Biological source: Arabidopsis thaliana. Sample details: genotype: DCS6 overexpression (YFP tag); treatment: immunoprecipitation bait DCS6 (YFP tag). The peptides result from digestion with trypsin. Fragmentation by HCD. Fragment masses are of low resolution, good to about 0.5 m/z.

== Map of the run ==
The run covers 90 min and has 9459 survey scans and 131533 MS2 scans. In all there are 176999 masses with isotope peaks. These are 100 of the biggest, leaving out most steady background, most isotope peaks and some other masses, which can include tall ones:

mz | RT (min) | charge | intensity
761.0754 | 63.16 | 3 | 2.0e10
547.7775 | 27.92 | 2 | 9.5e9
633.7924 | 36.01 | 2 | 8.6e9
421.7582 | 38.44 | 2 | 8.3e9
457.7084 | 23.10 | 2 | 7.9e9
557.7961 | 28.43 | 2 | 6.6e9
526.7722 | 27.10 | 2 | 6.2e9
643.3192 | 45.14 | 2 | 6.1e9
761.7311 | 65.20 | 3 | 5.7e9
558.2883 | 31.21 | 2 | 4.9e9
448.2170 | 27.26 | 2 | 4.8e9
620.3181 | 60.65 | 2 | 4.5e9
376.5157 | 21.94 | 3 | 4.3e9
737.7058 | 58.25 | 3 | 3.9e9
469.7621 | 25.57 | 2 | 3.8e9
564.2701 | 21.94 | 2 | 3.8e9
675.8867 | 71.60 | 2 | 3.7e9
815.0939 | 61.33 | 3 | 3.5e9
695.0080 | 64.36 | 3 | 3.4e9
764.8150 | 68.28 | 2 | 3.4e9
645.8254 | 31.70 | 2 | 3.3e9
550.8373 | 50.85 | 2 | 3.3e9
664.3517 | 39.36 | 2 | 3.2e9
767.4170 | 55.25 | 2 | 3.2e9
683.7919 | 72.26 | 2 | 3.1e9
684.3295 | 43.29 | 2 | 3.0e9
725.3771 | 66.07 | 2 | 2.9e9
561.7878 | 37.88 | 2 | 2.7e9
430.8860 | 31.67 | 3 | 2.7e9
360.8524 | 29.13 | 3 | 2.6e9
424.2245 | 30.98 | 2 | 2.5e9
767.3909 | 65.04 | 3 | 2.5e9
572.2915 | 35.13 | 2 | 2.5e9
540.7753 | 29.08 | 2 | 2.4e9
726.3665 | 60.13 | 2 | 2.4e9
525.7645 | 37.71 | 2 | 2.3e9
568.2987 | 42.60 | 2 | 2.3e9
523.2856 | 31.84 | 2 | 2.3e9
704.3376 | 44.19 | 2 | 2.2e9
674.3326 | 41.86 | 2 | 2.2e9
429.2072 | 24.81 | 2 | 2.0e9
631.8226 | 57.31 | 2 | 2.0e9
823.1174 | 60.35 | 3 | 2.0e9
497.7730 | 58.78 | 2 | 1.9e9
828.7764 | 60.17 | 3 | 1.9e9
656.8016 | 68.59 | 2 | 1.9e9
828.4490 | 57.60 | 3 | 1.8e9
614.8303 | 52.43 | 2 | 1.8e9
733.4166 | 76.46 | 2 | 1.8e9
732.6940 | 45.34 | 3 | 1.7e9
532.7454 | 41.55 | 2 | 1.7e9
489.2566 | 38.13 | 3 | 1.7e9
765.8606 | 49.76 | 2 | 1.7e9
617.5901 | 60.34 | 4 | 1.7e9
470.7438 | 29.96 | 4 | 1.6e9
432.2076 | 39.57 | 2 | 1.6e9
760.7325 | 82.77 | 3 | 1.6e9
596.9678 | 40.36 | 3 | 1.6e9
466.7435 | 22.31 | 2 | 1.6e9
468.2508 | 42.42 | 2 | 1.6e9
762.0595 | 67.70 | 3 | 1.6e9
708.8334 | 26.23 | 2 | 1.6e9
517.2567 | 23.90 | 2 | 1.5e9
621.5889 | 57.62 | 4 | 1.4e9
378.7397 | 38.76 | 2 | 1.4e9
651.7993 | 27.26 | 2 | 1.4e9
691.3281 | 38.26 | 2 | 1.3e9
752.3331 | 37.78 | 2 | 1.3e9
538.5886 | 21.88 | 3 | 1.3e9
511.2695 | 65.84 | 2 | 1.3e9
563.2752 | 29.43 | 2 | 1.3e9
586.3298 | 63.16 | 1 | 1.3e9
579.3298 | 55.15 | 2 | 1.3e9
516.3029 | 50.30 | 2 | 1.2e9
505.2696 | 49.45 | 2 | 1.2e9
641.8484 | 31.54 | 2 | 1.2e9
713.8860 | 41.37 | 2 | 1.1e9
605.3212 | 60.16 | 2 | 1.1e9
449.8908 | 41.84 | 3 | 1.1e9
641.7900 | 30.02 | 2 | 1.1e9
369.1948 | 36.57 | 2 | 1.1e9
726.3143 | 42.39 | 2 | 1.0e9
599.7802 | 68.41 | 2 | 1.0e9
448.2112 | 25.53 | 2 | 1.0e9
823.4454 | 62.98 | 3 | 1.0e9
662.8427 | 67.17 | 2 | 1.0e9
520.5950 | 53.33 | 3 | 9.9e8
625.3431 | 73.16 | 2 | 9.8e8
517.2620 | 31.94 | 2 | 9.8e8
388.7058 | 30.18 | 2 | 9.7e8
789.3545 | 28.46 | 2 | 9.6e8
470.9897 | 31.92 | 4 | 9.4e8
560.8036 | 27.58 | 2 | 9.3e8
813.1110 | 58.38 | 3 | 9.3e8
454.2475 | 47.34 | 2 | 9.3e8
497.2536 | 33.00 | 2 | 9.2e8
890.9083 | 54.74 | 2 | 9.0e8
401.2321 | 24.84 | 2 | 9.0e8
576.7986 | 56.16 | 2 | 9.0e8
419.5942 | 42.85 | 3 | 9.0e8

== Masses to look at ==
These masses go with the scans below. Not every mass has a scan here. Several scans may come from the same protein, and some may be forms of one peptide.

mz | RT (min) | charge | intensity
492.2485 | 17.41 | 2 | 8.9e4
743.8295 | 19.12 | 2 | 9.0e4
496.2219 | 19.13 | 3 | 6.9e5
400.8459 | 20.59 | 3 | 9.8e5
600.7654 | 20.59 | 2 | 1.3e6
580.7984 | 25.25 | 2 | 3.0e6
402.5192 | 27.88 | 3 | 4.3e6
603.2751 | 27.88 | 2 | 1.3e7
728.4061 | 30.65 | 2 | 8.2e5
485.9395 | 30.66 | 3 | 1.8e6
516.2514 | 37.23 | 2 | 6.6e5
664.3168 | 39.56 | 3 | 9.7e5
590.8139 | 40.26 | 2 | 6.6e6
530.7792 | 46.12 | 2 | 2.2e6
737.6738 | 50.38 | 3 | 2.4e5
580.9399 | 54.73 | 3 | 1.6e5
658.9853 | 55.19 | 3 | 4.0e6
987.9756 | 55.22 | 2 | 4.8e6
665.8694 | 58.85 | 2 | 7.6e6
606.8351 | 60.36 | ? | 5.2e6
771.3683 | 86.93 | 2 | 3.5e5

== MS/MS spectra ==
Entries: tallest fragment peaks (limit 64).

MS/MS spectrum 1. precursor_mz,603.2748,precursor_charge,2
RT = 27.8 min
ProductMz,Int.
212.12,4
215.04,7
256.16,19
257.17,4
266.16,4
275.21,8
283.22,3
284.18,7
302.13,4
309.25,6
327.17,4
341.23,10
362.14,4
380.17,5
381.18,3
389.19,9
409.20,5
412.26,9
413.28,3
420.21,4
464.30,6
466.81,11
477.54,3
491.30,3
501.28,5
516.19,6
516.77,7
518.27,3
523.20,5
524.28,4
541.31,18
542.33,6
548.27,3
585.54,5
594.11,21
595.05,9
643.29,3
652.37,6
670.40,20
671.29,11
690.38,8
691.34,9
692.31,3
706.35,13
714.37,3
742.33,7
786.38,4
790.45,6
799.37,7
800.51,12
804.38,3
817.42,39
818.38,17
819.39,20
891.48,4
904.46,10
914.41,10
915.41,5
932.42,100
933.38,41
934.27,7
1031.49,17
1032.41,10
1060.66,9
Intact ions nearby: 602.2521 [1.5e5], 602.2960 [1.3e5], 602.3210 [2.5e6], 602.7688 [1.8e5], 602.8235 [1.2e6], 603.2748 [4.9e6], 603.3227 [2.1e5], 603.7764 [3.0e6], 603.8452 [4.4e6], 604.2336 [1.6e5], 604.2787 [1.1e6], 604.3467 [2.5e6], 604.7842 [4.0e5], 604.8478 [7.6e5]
Peaks accounted for: 256.16 b_3-H2O; 266.16 y_2-H2O; 284.18 y_2; 341.23 y_3; 389.19 b_4; 409.20 y_7^2+; 412.26 y_4; 413.28 y_4 13C; 466.81 y_8^2+; 518.27 b_5-H2O; 523.20 y_5-H2O; 541.31 y_5; 542.33 y_5 13C; 594.11 precursor-H2O^2+; 652.37 y_6-H2O; 670.40 y_6; 671.29 y_6 13C; 799.37 y_7-H2O; 817.42 y_7; 818.38 y_7 13C; 904.46 b_9-H2O; 914.41 y_8-H2O; 932.42 y_8; 933.38 y_8 13C; 1031.49 y_9; 1032.41 y_9 13C
First choice: SSVDFEEAGHK
Match confidence: firm
Alternative assignments: -

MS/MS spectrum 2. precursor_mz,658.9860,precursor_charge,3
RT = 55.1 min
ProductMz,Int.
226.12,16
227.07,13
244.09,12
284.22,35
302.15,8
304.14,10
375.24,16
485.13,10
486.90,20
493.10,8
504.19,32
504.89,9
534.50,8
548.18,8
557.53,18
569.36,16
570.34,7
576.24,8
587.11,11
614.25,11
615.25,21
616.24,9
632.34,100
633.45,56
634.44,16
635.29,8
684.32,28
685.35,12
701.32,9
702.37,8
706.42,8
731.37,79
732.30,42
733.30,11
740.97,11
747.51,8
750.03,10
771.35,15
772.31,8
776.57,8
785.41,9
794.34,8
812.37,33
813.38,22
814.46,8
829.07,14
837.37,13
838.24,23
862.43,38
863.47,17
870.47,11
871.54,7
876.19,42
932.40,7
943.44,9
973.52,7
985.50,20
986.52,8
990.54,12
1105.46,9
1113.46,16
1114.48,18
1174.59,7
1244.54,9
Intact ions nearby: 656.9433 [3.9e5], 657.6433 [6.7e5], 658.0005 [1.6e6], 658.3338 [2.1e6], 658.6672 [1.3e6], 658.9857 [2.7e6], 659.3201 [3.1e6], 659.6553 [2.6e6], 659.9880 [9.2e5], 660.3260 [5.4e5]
Peaks accounted for: 284.22 b_3-H2O; 302.15 b_3; 304.14 y_2; 375.24 y_3; 486.90 y_8-H2O^2+; 493.10 b_9^2+; 504.19 y_4; 548.18 b_10-H2O^2+; 557.53 b_10^2+; 615.25 y_5-NH3; 616.24 y_5-NH3 13C; 632.34 y_5; 731.37 y_6; 732.30 y_6 13C; 771.35 b_7; 772.31 b_7 13C; 837.37 y_14^2+; 862.43 y_7; 863.47 y_7 13C; 870.47 b_8; 871.54 b_8 13C; 973.52 y_8-NH3; 985.50 b_9; 986.52 b_9 13C; 990.54 y_8; 1105.46 y_9; 1113.46 b_10; 1244.54 b_11
First choice: STLPKDEVDQMVQEAER
Match confidence: firm
Alternative assignments: -

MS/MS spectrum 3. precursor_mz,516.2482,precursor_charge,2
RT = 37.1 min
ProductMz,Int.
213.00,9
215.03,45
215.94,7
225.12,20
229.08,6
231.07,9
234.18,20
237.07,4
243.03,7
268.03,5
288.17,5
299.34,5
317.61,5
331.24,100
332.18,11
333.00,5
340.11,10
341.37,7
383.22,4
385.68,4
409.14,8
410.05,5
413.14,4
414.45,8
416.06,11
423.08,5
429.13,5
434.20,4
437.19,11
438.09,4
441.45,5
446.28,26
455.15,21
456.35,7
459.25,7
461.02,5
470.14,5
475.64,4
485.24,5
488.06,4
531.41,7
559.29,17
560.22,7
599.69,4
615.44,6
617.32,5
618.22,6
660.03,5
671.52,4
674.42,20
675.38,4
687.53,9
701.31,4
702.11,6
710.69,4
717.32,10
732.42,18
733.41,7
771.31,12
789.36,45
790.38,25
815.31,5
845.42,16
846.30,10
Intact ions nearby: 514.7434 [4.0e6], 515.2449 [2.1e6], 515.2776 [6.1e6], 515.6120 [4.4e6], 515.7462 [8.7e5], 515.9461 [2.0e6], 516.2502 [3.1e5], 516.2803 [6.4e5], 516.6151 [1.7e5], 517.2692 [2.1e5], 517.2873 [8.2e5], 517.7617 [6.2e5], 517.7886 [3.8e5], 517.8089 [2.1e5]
Peaks accounted for: 215.03 a_2; 225.12 b_2-H2O; 234.18 y_2; 331.24 y_3; 340.11 b_3-H2O; 446.28 y_4; 455.15 b_4-H2O; 456.35 b_4-H2O 13C; 559.29 y_5; 560.22 y_5 13C; 674.42 y_6; 675.38 y_6 13C; 701.31 b_6; 771.31 y_7-H2O; 789.36 y_7; 790.38 y_7 13C
First choice: ELDDLDPSK
Match confidence: firm
Alternative assignments: -

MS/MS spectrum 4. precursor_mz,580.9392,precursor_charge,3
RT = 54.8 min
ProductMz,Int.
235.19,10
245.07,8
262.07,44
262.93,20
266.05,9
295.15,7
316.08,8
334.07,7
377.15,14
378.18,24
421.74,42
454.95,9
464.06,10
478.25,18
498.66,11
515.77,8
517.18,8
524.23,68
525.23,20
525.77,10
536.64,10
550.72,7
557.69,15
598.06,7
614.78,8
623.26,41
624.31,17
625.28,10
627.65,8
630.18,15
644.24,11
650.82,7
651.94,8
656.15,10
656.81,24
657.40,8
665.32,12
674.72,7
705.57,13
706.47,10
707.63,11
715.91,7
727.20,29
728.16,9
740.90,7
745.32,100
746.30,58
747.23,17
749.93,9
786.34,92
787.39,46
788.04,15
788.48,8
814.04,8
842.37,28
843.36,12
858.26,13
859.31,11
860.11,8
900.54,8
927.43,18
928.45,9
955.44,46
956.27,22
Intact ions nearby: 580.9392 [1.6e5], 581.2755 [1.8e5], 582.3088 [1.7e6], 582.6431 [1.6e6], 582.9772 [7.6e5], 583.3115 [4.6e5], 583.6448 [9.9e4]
Peaks accounted for: 245.07 y_2-NH3; 262.07 y_2; 377.15 y_3; 421.74 b_7^2+; 478.25 b_8^2+; 524.23 y_4; 525.23 y_4 13C; 550.72 b_9-H2O^2+; 623.26 y_5; 624.31 y_5 13C; 630.18 b_5; 745.32 b_6; 746.30 b_6 13C; 786.34 y_6; 787.39 y_6 13C; 842.37 b_7; 843.36 b_7 13C; 955.44 b_8; 956.27 b_8 13C
First choice: TQRDEDPLYVFDDK
Match confidence: firm
Alternative assignments: -

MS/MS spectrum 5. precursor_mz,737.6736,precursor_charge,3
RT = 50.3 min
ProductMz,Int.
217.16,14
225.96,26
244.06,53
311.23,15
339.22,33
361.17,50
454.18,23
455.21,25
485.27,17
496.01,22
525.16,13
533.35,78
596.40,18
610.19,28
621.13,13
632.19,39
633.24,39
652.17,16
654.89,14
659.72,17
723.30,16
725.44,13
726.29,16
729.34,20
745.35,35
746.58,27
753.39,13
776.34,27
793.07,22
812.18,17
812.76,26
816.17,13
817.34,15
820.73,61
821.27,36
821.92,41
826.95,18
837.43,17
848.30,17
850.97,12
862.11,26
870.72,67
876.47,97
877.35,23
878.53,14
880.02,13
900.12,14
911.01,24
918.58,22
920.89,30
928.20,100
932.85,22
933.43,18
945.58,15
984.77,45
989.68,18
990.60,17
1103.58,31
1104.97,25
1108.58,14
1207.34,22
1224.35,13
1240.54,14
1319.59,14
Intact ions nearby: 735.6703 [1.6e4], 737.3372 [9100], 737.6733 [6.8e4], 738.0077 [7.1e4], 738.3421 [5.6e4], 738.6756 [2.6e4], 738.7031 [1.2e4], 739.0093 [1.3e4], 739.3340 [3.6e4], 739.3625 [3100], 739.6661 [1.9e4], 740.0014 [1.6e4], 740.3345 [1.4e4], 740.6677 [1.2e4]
Peaks accounted for: 244.06 b_2; 339.22 b_3-H2O; 361.17 y_3; 454.18 b_4-H2O; 455.21 b_4-NH3; 533.35 y_5; 610.19 b_6-H2O; 621.13 y_11^2+; 632.19 y_6; 745.35 y_7; 820.73 y_15^2+; 870.72 y_16^2+; 876.47 y_8; 877.35 y_8 13C; 928.20 y_17^2+; 945.58 b_18-H2O^2+; 984.77 y_18^2+; 1103.58 y_10; 1108.58 b_10; 1240.54 y_11
First choice: ENIDVGNDNHNIMLVGDGER
Match confidence: firm
Alternative assignments: -

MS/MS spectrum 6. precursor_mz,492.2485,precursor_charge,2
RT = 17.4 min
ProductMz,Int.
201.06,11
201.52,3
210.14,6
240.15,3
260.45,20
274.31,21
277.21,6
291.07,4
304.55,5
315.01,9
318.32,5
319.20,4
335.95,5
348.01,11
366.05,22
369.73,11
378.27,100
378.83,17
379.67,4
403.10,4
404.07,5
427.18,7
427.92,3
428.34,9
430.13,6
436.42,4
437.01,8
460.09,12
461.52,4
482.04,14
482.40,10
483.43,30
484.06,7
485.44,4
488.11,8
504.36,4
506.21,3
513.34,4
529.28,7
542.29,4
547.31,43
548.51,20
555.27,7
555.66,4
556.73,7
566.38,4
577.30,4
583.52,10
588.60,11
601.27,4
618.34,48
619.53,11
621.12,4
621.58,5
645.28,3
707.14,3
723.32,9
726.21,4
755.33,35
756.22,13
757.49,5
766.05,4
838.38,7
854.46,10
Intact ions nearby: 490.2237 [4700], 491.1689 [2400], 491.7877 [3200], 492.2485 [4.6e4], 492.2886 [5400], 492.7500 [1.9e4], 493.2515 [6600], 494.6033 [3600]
Peaks accounted for: 201.06 a_2; 274.31 y_2 or y_5^2+; 348.01 b_3-H2O; 366.05 b_3; 378.27 y_7^2+; 403.10 y_3; 460.09 y_4; 483.43 precursor-H2O^2+; 506.21 b_5-H2O; 529.28 y_5-H2O; 547.31 y_5; 548.51 y_5 13C; 601.27 y_6-NH3; 618.34 y_6; 619.53 y_6 13C; 755.33 y_7; 756.22 y_7 13C; 854.46 y_8
First choice: EVHASGEVR
Match confidence: firm
Alternative assignments: -

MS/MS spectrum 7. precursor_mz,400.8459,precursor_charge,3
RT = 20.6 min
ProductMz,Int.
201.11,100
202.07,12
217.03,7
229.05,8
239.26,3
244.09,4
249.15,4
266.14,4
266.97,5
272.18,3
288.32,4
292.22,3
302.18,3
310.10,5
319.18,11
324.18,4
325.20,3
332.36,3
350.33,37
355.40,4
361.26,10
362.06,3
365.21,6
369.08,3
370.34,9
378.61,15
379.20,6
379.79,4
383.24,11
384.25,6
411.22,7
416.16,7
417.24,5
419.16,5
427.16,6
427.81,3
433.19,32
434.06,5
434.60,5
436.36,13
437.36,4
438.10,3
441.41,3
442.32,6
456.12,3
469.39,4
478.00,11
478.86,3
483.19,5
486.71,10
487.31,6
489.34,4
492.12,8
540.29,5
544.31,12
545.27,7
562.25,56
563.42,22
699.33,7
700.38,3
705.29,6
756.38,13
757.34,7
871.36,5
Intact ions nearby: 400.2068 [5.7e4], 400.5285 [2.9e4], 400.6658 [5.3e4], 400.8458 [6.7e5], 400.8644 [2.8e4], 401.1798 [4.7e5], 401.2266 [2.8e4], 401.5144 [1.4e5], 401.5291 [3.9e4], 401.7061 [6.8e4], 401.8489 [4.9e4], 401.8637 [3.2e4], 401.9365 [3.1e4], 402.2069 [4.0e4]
Peaks accounted for: 201.11 a_2; 229.05 b_2; 244.09 y_2-H2O; 319.18 y_3; 350.33 y_6^2+; 378.61 y_7^2+; 416.16 y_4-NH3; 433.19 y_4; 434.06 y_4 13C; 436.36 y_8^2+; 486.71 y_9^2+; 562.25 y_5; 563.42 y_5 13C; 699.33 y_6; 700.38 y_6 13C; 756.38 y_7; 757.34 y_7 13C; 871.36 y_8
First choice: DLTDGHENGSR
Match confidence: firm
Alternative assignments: -

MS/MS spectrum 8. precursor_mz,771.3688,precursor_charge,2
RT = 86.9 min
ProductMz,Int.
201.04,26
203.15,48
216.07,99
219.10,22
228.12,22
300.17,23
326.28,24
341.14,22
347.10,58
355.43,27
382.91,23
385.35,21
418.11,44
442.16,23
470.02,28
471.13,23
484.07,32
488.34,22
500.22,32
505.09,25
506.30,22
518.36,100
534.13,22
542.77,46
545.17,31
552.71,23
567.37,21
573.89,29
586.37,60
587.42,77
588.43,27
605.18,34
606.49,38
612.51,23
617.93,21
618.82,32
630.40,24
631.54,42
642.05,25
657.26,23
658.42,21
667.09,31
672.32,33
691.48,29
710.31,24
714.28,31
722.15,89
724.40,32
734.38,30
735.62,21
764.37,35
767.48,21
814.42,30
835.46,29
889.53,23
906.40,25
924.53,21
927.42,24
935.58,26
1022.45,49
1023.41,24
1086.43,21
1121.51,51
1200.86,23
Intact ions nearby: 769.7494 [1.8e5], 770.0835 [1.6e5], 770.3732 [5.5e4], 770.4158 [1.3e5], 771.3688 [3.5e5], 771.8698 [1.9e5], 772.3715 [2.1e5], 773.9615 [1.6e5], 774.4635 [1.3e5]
Peaks accounted for: 203.15 y_2; 216.07 b_2; 347.10 b_3; 418.11 b_4; 505.09 b_5; 1022.45 b_10; 1023.41 b_10 13C; 1121.51 b_11
First choice: SQMASPGFTDVFAAL
Match confidence: firm
Alternative assignments: -

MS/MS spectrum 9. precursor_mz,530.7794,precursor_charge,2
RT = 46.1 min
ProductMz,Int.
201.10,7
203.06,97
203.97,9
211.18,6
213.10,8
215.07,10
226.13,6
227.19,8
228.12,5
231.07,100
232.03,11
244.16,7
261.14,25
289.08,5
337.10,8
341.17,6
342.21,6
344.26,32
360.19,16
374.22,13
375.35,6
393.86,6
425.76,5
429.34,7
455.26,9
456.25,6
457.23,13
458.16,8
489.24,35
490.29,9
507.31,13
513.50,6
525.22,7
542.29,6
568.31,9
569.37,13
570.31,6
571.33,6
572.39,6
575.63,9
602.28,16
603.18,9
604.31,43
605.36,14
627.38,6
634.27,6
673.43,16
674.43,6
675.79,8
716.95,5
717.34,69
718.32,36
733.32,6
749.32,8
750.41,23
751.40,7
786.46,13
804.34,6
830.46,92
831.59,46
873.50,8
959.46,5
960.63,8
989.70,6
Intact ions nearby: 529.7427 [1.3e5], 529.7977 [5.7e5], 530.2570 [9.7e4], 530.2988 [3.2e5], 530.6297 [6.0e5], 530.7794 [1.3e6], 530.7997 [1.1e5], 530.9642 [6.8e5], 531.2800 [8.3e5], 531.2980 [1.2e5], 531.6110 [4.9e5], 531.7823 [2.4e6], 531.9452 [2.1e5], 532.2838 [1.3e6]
Peaks accounted for: 203.06 a_2; 213.10 b_2-H2O; 231.07 b_2; 244.16 y_2-NH3; 261.14 y_2; 344.26 b_3; 374.22 y_3; 429.34 a_4; 457.23 b_4; 489.24 y_4; 490.29 y_4 13C; 604.31 y_5; 605.36 y_5 13C; 717.34 y_6; 718.32 y_6 13C; 830.46 y_7; 831.59 y_7 13C; 959.46 y_8
First choice: TEILDDLNK
Match confidence: firm
Alternative assignments: -

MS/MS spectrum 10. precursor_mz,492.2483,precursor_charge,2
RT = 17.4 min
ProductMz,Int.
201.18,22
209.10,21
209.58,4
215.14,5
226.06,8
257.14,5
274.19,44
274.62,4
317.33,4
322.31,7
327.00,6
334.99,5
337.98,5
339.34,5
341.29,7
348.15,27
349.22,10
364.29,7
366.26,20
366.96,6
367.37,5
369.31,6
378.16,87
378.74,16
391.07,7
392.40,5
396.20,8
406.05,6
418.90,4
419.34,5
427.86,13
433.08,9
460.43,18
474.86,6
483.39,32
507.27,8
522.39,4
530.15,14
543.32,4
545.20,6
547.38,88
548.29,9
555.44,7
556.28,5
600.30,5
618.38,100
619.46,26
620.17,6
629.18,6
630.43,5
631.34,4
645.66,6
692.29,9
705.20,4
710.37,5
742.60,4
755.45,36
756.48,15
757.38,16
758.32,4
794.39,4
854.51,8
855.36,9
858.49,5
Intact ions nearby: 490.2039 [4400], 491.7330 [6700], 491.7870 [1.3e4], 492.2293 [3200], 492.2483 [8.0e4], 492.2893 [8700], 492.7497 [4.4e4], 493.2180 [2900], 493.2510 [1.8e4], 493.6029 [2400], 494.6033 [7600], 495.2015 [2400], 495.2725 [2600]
The same precursor as scan 6 and at about the same time. Recurring here: scan 6's b_3, y_4, y_5, y_6, y_7, y_7^2+ and y_8.
Peaks accounted for: 201.18 a_2; 274.19 y_2; 348.15 b_3-H2O; 366.26 b_3; 378.16 y_7^2+; 427.86 y_8^2+; 460.43 y_4; 483.39 precursor-H2O^2+; 547.38 y_5; 548.29 y_5 13C; 600.30 y_6-H2O; 618.38 y_6; 619.46 y_6 13C; 692.29 b_7-H2O; 710.37 b_7; 755.45 y_7; 756.48 y_7 13C; 854.51 y_8
First choice: EVHASGEVR
Match confidence: firm
Alternative assignments: -

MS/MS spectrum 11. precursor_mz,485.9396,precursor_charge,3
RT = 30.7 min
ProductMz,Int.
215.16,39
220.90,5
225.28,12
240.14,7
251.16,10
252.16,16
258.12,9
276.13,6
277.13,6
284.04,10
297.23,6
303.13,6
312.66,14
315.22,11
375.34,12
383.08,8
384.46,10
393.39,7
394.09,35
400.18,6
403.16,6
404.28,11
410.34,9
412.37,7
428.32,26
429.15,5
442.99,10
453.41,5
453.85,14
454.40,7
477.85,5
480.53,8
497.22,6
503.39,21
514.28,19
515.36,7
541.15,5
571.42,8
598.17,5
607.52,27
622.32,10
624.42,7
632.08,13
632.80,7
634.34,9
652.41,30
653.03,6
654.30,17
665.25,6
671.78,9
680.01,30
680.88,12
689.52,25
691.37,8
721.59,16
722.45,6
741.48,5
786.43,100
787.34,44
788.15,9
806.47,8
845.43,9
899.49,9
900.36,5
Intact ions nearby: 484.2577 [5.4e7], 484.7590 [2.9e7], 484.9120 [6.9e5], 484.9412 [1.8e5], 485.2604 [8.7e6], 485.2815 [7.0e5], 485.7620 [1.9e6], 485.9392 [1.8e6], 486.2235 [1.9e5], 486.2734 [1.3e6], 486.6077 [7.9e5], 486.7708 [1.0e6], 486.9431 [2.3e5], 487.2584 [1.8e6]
Peaks accounted for: 215.16 a_2; 252.16 y_4^2+; 258.12 y_2-H2O; 276.13 y_2; 375.34 b_7-H2O^2+; 384.46 b_7^2+; 394.09 y_7^2+; 404.28 y_3; 503.39 y_4; 514.28 y_9^2+; 607.52 y_11^2+; 652.41 b_6-H2O; 689.52 y_6; 786.43 y_7; 787.34 y_7 13C; 806.47 b_8-H2O; 899.49 y_8; 900.36 y_8 13C
First choice: ELGEKIPGEVKEK
Match confidence: firm
Alternative assignments: -

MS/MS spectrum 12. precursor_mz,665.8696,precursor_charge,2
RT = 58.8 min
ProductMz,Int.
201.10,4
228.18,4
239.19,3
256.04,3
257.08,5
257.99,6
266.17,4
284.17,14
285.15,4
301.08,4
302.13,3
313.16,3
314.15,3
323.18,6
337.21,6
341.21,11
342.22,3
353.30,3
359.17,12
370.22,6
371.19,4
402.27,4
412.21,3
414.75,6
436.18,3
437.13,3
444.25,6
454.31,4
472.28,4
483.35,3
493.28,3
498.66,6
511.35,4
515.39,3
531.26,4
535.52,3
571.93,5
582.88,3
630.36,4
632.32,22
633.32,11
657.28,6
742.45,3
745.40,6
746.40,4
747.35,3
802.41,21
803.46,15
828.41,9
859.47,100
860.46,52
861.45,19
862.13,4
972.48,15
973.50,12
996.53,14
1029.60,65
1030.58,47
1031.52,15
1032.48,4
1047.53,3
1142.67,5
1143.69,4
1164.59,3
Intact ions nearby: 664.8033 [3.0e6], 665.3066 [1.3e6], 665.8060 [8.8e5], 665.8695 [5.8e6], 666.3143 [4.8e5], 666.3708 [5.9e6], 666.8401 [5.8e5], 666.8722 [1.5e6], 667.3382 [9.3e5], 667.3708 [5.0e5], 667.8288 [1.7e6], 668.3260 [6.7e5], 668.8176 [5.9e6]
Peaks accounted for: 284.17 b_3-H2O; 302.13 b_3; 341.21 b_4-H2O; 359.17 b_4; 402.27 y_3; 444.25 a_5; 454.31 b_5-H2O; 472.28 b_5; 511.35 b_6-H2O; 515.39 y_10^2+; 531.26 y_4; 571.93 y_11^2+; 632.32 y_5; 633.32 y_5 13C; 745.40 y_6; 802.41 y_7; 859.47 y_8; 860.46 y_8 13C; 972.48 y_9; 1029.60 y_10; 1030.58 y_10 13C; 1142.67 y_11; 1143.69 y_11 13C
First choice: TSIGLGGITENLR
Match confidence: firm
Alternative assignments: -

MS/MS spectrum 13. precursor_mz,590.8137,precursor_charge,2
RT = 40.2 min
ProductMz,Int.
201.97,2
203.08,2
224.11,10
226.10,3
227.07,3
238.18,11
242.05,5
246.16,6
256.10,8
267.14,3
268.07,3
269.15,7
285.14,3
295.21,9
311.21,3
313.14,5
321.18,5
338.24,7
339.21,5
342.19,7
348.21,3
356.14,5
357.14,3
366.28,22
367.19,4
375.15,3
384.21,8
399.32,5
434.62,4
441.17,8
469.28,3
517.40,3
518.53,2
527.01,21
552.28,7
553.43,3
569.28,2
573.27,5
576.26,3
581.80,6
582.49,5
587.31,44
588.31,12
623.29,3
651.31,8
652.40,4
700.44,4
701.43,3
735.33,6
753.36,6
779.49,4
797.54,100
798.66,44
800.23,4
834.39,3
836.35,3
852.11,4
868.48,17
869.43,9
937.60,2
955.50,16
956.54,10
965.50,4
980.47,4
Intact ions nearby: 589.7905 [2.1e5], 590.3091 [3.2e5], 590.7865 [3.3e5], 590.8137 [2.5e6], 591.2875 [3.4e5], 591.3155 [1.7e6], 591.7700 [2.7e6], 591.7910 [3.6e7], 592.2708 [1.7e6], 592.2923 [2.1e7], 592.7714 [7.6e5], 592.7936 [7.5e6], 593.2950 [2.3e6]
Peaks accounted for: 226.10 b_3; 246.16 y_2; 285.14 a_4; 295.21 b_4-H2O; 313.14 b_4; 356.14 a_5; 366.28 b_5-H2O; 375.15 y_3; 384.21 b_5; 527.01 y_10^2+; 569.28 y_5-H2O; 576.26 b_7-H2O; 587.31 y_5; 588.31 y_5 13C; 700.44 y_6; 779.49 y_7-H2O; 797.54 y_7; 798.66 y_7 13C; 868.48 y_8; 869.43 y_8 13C; 937.60 y_9-H2O; 955.50 y_9; 956.54 y_9 13C
First choice: AGPSAPLPDEVK
Match confidence: firm
Alternative assignments: -

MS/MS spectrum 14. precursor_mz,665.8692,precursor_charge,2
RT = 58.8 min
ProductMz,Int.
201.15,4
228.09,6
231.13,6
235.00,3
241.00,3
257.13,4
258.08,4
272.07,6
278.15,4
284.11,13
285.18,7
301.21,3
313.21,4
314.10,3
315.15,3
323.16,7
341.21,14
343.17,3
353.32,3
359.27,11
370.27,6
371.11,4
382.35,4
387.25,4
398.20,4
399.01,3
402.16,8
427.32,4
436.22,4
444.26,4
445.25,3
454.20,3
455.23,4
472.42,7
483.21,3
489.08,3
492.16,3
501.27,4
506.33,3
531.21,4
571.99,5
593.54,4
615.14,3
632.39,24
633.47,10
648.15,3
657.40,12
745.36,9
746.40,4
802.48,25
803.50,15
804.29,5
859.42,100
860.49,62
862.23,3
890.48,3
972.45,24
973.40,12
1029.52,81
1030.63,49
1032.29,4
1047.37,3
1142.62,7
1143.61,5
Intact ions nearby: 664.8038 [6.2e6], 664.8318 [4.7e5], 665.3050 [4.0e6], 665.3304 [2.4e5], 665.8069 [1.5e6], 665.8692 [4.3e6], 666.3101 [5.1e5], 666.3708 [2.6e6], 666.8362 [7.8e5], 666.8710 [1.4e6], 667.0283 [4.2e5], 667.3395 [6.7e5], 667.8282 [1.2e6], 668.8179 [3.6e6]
Same precursor as scan 12 and at about the same time. The peaks in common include that scan's y_4, y_5, y_6, y_7, y_8, y_9, y_10 and y_11.
Peaks accounted for: 284.11 b_3-H2O; 341.21 b_4-H2O; 359.27 b_4; 402.16 y_3; 444.26 a_5; 454.20 b_5-H2O; 472.42 b_5; 531.21 y_4; 632.39 y_5; 633.47 y_5 13C; 745.36 y_6; 746.40 y_6 13C; 802.48 y_7; 803.50 y_7 13C; 859.42 y_8; 860.49 y_8 13C; 972.45 y_9; 973.40 y_9 13C; 1029.52 y_10; 1030.63 y_10 13C; 1142.62 y_11; 1143.61 y_11 13C
First choice: TSIGLGGITENLR
Match confidence: firm
Alternative assignments: -

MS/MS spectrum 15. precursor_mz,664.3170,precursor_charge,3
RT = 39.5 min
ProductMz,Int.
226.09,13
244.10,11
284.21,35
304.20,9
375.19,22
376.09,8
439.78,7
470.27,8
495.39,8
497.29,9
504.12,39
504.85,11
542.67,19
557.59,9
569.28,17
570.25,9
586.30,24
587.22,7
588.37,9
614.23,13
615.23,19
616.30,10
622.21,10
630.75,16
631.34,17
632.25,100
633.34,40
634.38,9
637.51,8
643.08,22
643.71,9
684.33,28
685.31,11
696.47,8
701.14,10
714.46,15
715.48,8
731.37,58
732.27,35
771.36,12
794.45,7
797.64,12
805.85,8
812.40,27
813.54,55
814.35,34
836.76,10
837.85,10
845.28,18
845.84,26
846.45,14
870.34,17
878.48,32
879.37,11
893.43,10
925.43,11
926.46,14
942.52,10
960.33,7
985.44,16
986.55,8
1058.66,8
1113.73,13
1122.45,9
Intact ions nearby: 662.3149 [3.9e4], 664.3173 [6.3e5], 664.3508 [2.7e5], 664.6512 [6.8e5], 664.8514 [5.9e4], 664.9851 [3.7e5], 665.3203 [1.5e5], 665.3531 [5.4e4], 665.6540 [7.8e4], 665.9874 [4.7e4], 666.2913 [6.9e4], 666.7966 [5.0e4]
Compared with scan 2, the neutral mass is about 15.99 Da heavier. Recurring here: that scan's b_7, b_8, b_9, y_2, y_3, y_4, y_5 and y_6. Shifted by that mass, divided by the ion's charge: scan 2's y_7 to 878.48, y_14^2+ to 845.84.
Peaks accounted for: 284.21 b_3-H2O; 304.20 y_2; 375.19 y_3; 376.09 y_3 13C; 439.78 y_7^2+; 504.12 y_4; 615.23 y_5-NH3; 616.30 y_5-NH3 13C; 630.75 b_11^2+; 632.25 y_5; 633.34 y_5 13C; 731.37 y_6; 732.27 y_6 13C; 771.36 b_7; 845.84 y_14^2+; 870.34 b_8; 878.48 y_7; 879.37 y_7 13C; 985.44 b_9; 986.55 b_9 13C
First choice: STLPKDEVDQM(ox)VQEAER
Match confidence: firm
Alternative assignments: -

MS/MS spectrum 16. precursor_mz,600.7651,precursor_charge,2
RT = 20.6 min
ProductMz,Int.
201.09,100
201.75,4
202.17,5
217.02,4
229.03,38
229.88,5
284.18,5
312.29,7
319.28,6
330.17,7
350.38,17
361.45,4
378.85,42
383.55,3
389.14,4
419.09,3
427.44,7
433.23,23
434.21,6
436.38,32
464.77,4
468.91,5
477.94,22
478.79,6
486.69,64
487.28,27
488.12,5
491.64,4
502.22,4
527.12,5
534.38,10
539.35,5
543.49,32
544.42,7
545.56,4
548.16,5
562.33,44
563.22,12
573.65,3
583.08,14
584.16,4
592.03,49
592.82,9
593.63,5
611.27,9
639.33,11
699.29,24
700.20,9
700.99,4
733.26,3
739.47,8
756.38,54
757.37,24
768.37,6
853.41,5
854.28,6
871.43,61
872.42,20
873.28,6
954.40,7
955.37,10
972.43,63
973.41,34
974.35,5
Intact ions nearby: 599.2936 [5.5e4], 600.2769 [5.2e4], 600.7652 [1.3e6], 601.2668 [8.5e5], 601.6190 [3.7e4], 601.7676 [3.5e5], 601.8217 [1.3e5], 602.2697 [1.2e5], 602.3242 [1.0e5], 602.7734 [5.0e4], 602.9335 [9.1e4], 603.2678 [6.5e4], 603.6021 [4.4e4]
The same neutral mass as scan 7, at another charge and at about the same time. Shared peaks include scan 7's y_5, y_6, y_6^2+, y_7, y_7^2+, y_8, y_8^2+ and y_9^2+.
Peaks accounted for: 201.09 a_2; 229.03 b_2; 312.29 b_3-H2O; 319.28 y_3; 330.17 b_3; 350.38 y_6^2+; 378.85 y_7^2+; 433.23 y_4; 434.21 y_4 13C; 436.38 y_8^2+; 477.94 y_9-H2O^2+; 486.69 y_9^2+; 502.22 b_5; 534.38 y_10-H2O^2+; 543.49 y_10^2+; 562.33 y_5; 563.22 y_5 13C; 592.03 precursor-H2O^2+; 611.27 a_6; 639.33 b_6; 699.29 y_6; 700.20 y_6 13C; 756.38 y_7; 757.37 y_7 13C; 768.37 b_7; 853.41 y_8-H2O; 871.43 y_8; 872.42 y_8 13C; 954.40 y_9-H2O; 955.37 y_9-NH3; 972.43 y_9; 973.41 y_9 13C
First choice: DLTDGHENGSR
Match confidence: firm
Alternative assignments: -

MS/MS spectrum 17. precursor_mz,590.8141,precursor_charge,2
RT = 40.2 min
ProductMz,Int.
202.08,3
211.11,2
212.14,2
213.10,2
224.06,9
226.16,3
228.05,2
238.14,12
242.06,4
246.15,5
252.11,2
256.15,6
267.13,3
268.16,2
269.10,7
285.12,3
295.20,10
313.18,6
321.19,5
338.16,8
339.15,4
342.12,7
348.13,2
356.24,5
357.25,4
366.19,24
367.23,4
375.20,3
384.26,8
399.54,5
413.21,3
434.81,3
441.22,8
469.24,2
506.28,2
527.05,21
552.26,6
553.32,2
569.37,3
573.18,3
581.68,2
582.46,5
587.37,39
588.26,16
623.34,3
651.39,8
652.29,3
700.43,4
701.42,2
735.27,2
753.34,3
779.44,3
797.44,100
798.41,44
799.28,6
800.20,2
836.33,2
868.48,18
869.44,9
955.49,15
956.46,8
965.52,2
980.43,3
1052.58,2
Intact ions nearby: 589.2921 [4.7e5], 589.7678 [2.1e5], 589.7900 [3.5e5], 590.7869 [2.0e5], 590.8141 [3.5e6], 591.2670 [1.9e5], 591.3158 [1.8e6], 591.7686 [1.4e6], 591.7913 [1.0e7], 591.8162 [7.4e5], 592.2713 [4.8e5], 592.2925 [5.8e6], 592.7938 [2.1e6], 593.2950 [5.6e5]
The same precursor as scan 13 and at about the same time. Recurring here: that scan's y_2, y_3, y_5, y_6, y_7, y_8, y_9 and y_10^2+.
Peaks accounted for: 226.16 b_3; 246.15 y_2; 285.12 a_4; 295.20 b_4-H2O; 313.18 b_4; 356.24 a_5; 366.19 b_5-H2O; 375.20 y_3; 384.26 b_5; 434.81 y_8^2+; 527.05 y_10^2+; 569.37 y_5-H2O; 587.37 y_5; 588.26 y_5 13C; 700.43 y_6; 701.42 y_6 13C; 779.44 y_7-H2O; 797.44 y_7; 798.41 y_7 13C; 868.48 y_8; 869.44 y_8 13C; 955.49 y_9; 956.46 y_9 13C; 1052.58 y_10
First choice: AGPSAPLPDEVK
Match confidence: firm
Alternative assignments: -

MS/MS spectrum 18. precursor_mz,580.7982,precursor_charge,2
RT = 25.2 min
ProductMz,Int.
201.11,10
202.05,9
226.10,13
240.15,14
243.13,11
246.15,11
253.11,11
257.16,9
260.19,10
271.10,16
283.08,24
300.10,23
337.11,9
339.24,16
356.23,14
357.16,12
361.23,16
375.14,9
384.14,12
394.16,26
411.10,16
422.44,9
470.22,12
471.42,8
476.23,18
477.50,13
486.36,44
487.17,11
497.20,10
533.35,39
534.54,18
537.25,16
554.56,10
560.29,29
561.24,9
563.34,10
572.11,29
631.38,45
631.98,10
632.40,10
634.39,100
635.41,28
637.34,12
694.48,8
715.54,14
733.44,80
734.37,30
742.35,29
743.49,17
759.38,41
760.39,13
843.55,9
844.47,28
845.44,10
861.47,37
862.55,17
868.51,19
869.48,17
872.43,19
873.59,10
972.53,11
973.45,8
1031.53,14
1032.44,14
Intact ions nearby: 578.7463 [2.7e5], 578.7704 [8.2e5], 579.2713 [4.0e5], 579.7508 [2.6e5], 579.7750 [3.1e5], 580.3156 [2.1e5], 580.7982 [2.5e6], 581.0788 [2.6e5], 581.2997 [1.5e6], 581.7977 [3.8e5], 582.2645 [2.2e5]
Peaks accounted for: 260.19 y_2; 283.08 b_3-NH3; 300.10 b_3; 361.23 y_3; 411.10 b_4-NH3; 476.23 y_4; 486.36 y_9-H2O^2+; 533.35 y_5; 534.54 y_5 13C; 634.39 y_6; 635.41 y_6 13C; 733.44 y_7; 734.37 y_7 13C; 844.47 y_8-NH3; 845.44 y_8-NH3 13C; 861.47 y_8; 862.55 y_8 13C; 972.53 y_9-NH3; 973.45 y_9-NH3 13C
First choice: GNQQVTGDTIK
Match confidence: firm
Alternative assignments: -

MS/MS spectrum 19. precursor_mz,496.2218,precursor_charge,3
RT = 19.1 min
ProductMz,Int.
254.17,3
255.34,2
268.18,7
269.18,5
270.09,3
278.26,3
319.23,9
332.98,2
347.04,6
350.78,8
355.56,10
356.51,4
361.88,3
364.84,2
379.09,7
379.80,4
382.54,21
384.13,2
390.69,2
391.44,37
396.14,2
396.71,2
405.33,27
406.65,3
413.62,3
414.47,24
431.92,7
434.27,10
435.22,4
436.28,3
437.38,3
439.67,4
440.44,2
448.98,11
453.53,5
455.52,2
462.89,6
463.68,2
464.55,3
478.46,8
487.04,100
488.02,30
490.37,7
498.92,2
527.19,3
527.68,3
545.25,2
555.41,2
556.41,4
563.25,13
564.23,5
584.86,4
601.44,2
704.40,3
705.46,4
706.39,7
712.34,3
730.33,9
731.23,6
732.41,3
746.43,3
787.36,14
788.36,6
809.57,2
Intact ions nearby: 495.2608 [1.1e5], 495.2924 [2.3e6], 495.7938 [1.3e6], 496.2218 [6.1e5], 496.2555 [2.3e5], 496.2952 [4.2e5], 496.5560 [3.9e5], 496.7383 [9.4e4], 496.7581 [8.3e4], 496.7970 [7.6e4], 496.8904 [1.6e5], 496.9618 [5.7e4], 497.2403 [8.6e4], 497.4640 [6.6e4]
Peaks accounted for: 268.18 b_2-H2O; 319.23 y_3; 434.27 y_4; 487.04 y_9^2+; 545.25 y_5-H2O; 563.25 y_5; 564.23 y_5 13C; 730.33 b_6; 787.36 b_7; 788.36 b_7 13C
First choice: ERDLTDGHEN(deam)GSR
Match confidence: firm
Alternative assignments: -

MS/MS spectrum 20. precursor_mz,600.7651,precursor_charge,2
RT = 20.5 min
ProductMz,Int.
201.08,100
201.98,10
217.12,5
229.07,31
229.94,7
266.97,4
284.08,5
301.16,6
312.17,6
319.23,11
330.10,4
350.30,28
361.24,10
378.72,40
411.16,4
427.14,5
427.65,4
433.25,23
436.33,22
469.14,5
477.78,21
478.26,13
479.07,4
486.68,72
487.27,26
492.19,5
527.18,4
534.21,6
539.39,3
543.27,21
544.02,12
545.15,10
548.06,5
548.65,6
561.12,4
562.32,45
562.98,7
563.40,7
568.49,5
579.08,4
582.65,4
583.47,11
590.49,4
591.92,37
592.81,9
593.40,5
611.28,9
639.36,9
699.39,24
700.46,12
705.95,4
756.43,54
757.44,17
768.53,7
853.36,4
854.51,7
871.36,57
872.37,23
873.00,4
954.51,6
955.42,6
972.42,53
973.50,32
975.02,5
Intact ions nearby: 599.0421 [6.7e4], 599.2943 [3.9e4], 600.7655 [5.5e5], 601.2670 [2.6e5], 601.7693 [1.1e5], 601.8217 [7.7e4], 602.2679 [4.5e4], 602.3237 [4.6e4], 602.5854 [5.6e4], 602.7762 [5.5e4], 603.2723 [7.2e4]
Same precursor as scan 16 and at about the same time. Recurring here: scan 16's y_6^2+, y_7, y_7^2+, y_8, y_8^2+, y_9, y_9^2+ and y_10^2+.
Peaks accounted for: 201.08 a_2; 229.07 b_2; 301.16 y_3-H2O; 312.17 b_3-H2O; 319.23 y_3; 330.10 b_3; 350.30 y_6^2+; 378.72 y_7^2+; 433.25 y_4; 436.33 y_8^2+; 477.78 y_9-H2O^2+; 486.68 y_9^2+; 543.27 y_10^2+; 562.32 y_5; 591.92 precursor-H2O^2+; 611.28 a_6; 639.36 b_6; 699.39 y_6; 700.46 y_6 13C; 756.43 y_7; 757.44 y_7 13C; 853.36 y_8-H2O; 871.36 y_8; 872.37 y_8 13C; 954.51 y_9-H2O; 955.42 y_9-NH3; 972.42 y_9; 973.50 y_9 13C
First choice: DLTDGHENGSR
Match confidence: firm
Alternative assignments: -

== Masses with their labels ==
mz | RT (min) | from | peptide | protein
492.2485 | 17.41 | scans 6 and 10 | EVHASGEVR | SRK2A
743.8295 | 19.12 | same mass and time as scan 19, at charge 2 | ERDLTDGHEN(deam)GSR | At1g80930/F23A5_23 (Q9SAG7)
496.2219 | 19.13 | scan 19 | ERDLTDGHEN(deam)GSR | At1g80930/F23A5_23 (Q9SAG7)
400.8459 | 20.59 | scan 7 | DLTDGHENGSR | At1g80930/F23A5_23 (Q9SAG7)
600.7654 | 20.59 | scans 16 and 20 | DLTDGHENGSR | At1g80930/F23A5_23 (Q9SAG7)
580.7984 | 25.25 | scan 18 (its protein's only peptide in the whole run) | GNQQVTGDTIK | VPS35C (rests on one peptide)
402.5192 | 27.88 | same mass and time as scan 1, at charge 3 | SSVDFEEAGHK | At1g80930/F23A5_23 (Q9SAG7)
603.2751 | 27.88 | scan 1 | SSVDFEEAGHK | At1g80930/F23A5_23 (Q9SAG7)
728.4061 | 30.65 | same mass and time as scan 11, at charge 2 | ELGEKIPGEVKEK | HSP70-6
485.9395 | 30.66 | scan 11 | ELGEKIPGEVKEK | HSP70-6
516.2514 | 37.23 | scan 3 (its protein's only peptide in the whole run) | ELDDLDPSK | MAIL1 (rests on one peptide)
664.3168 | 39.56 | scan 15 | STLPKDEVDQM(ox)VQEAER | HSP70-6
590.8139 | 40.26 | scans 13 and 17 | AGPSAPLPDEVK | PSB27-2
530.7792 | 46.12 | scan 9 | TEILDDLNK | PSB27-2
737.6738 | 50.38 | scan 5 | ENIDVGNDNHNIMLVGDGER | PME33
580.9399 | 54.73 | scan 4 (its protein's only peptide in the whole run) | TQRDEDPLYVFDDK | JMJ21 (rests on one peptide)
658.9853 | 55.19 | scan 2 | STLPKDEVDQMVQEAER | HSP70-6
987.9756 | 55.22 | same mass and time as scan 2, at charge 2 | STLPKDEVDQMVQEAER | HSP70-6
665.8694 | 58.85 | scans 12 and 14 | TSIGLGGITENLR | At1g80930/F23A5_23 (Q9SAG7)
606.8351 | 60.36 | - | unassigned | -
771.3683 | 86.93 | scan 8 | SQMASPGFTDVFAAL | At1g80930/F23A5_23 (Q9SAG7)

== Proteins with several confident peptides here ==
- Scans 1, 7, 8, 12, 14, 16, 19 and 20: 5 peptides of At1g80930/F23A5_23 (At1g80930, Q9SAG7). These scans cover residues 245-257, 404-418, 660-670 and 827-839 of its 900 residues.
- Scans 2, 11 and 15: 2 peptides of Heat shock 70 kDa protein 6, chloroplastic (HSP70-6, Q9STW6). These scans cover residues 576-592 and 623-635 of its 718 residues.
- Scans 9, 13 and 17: 2 peptides of Photosystem II D1 precursor processing protein PSB27-H2, chloroplastic (PSB27-2, Q9ZVZ9). These scans cover residues 174-194 of its 199 residues.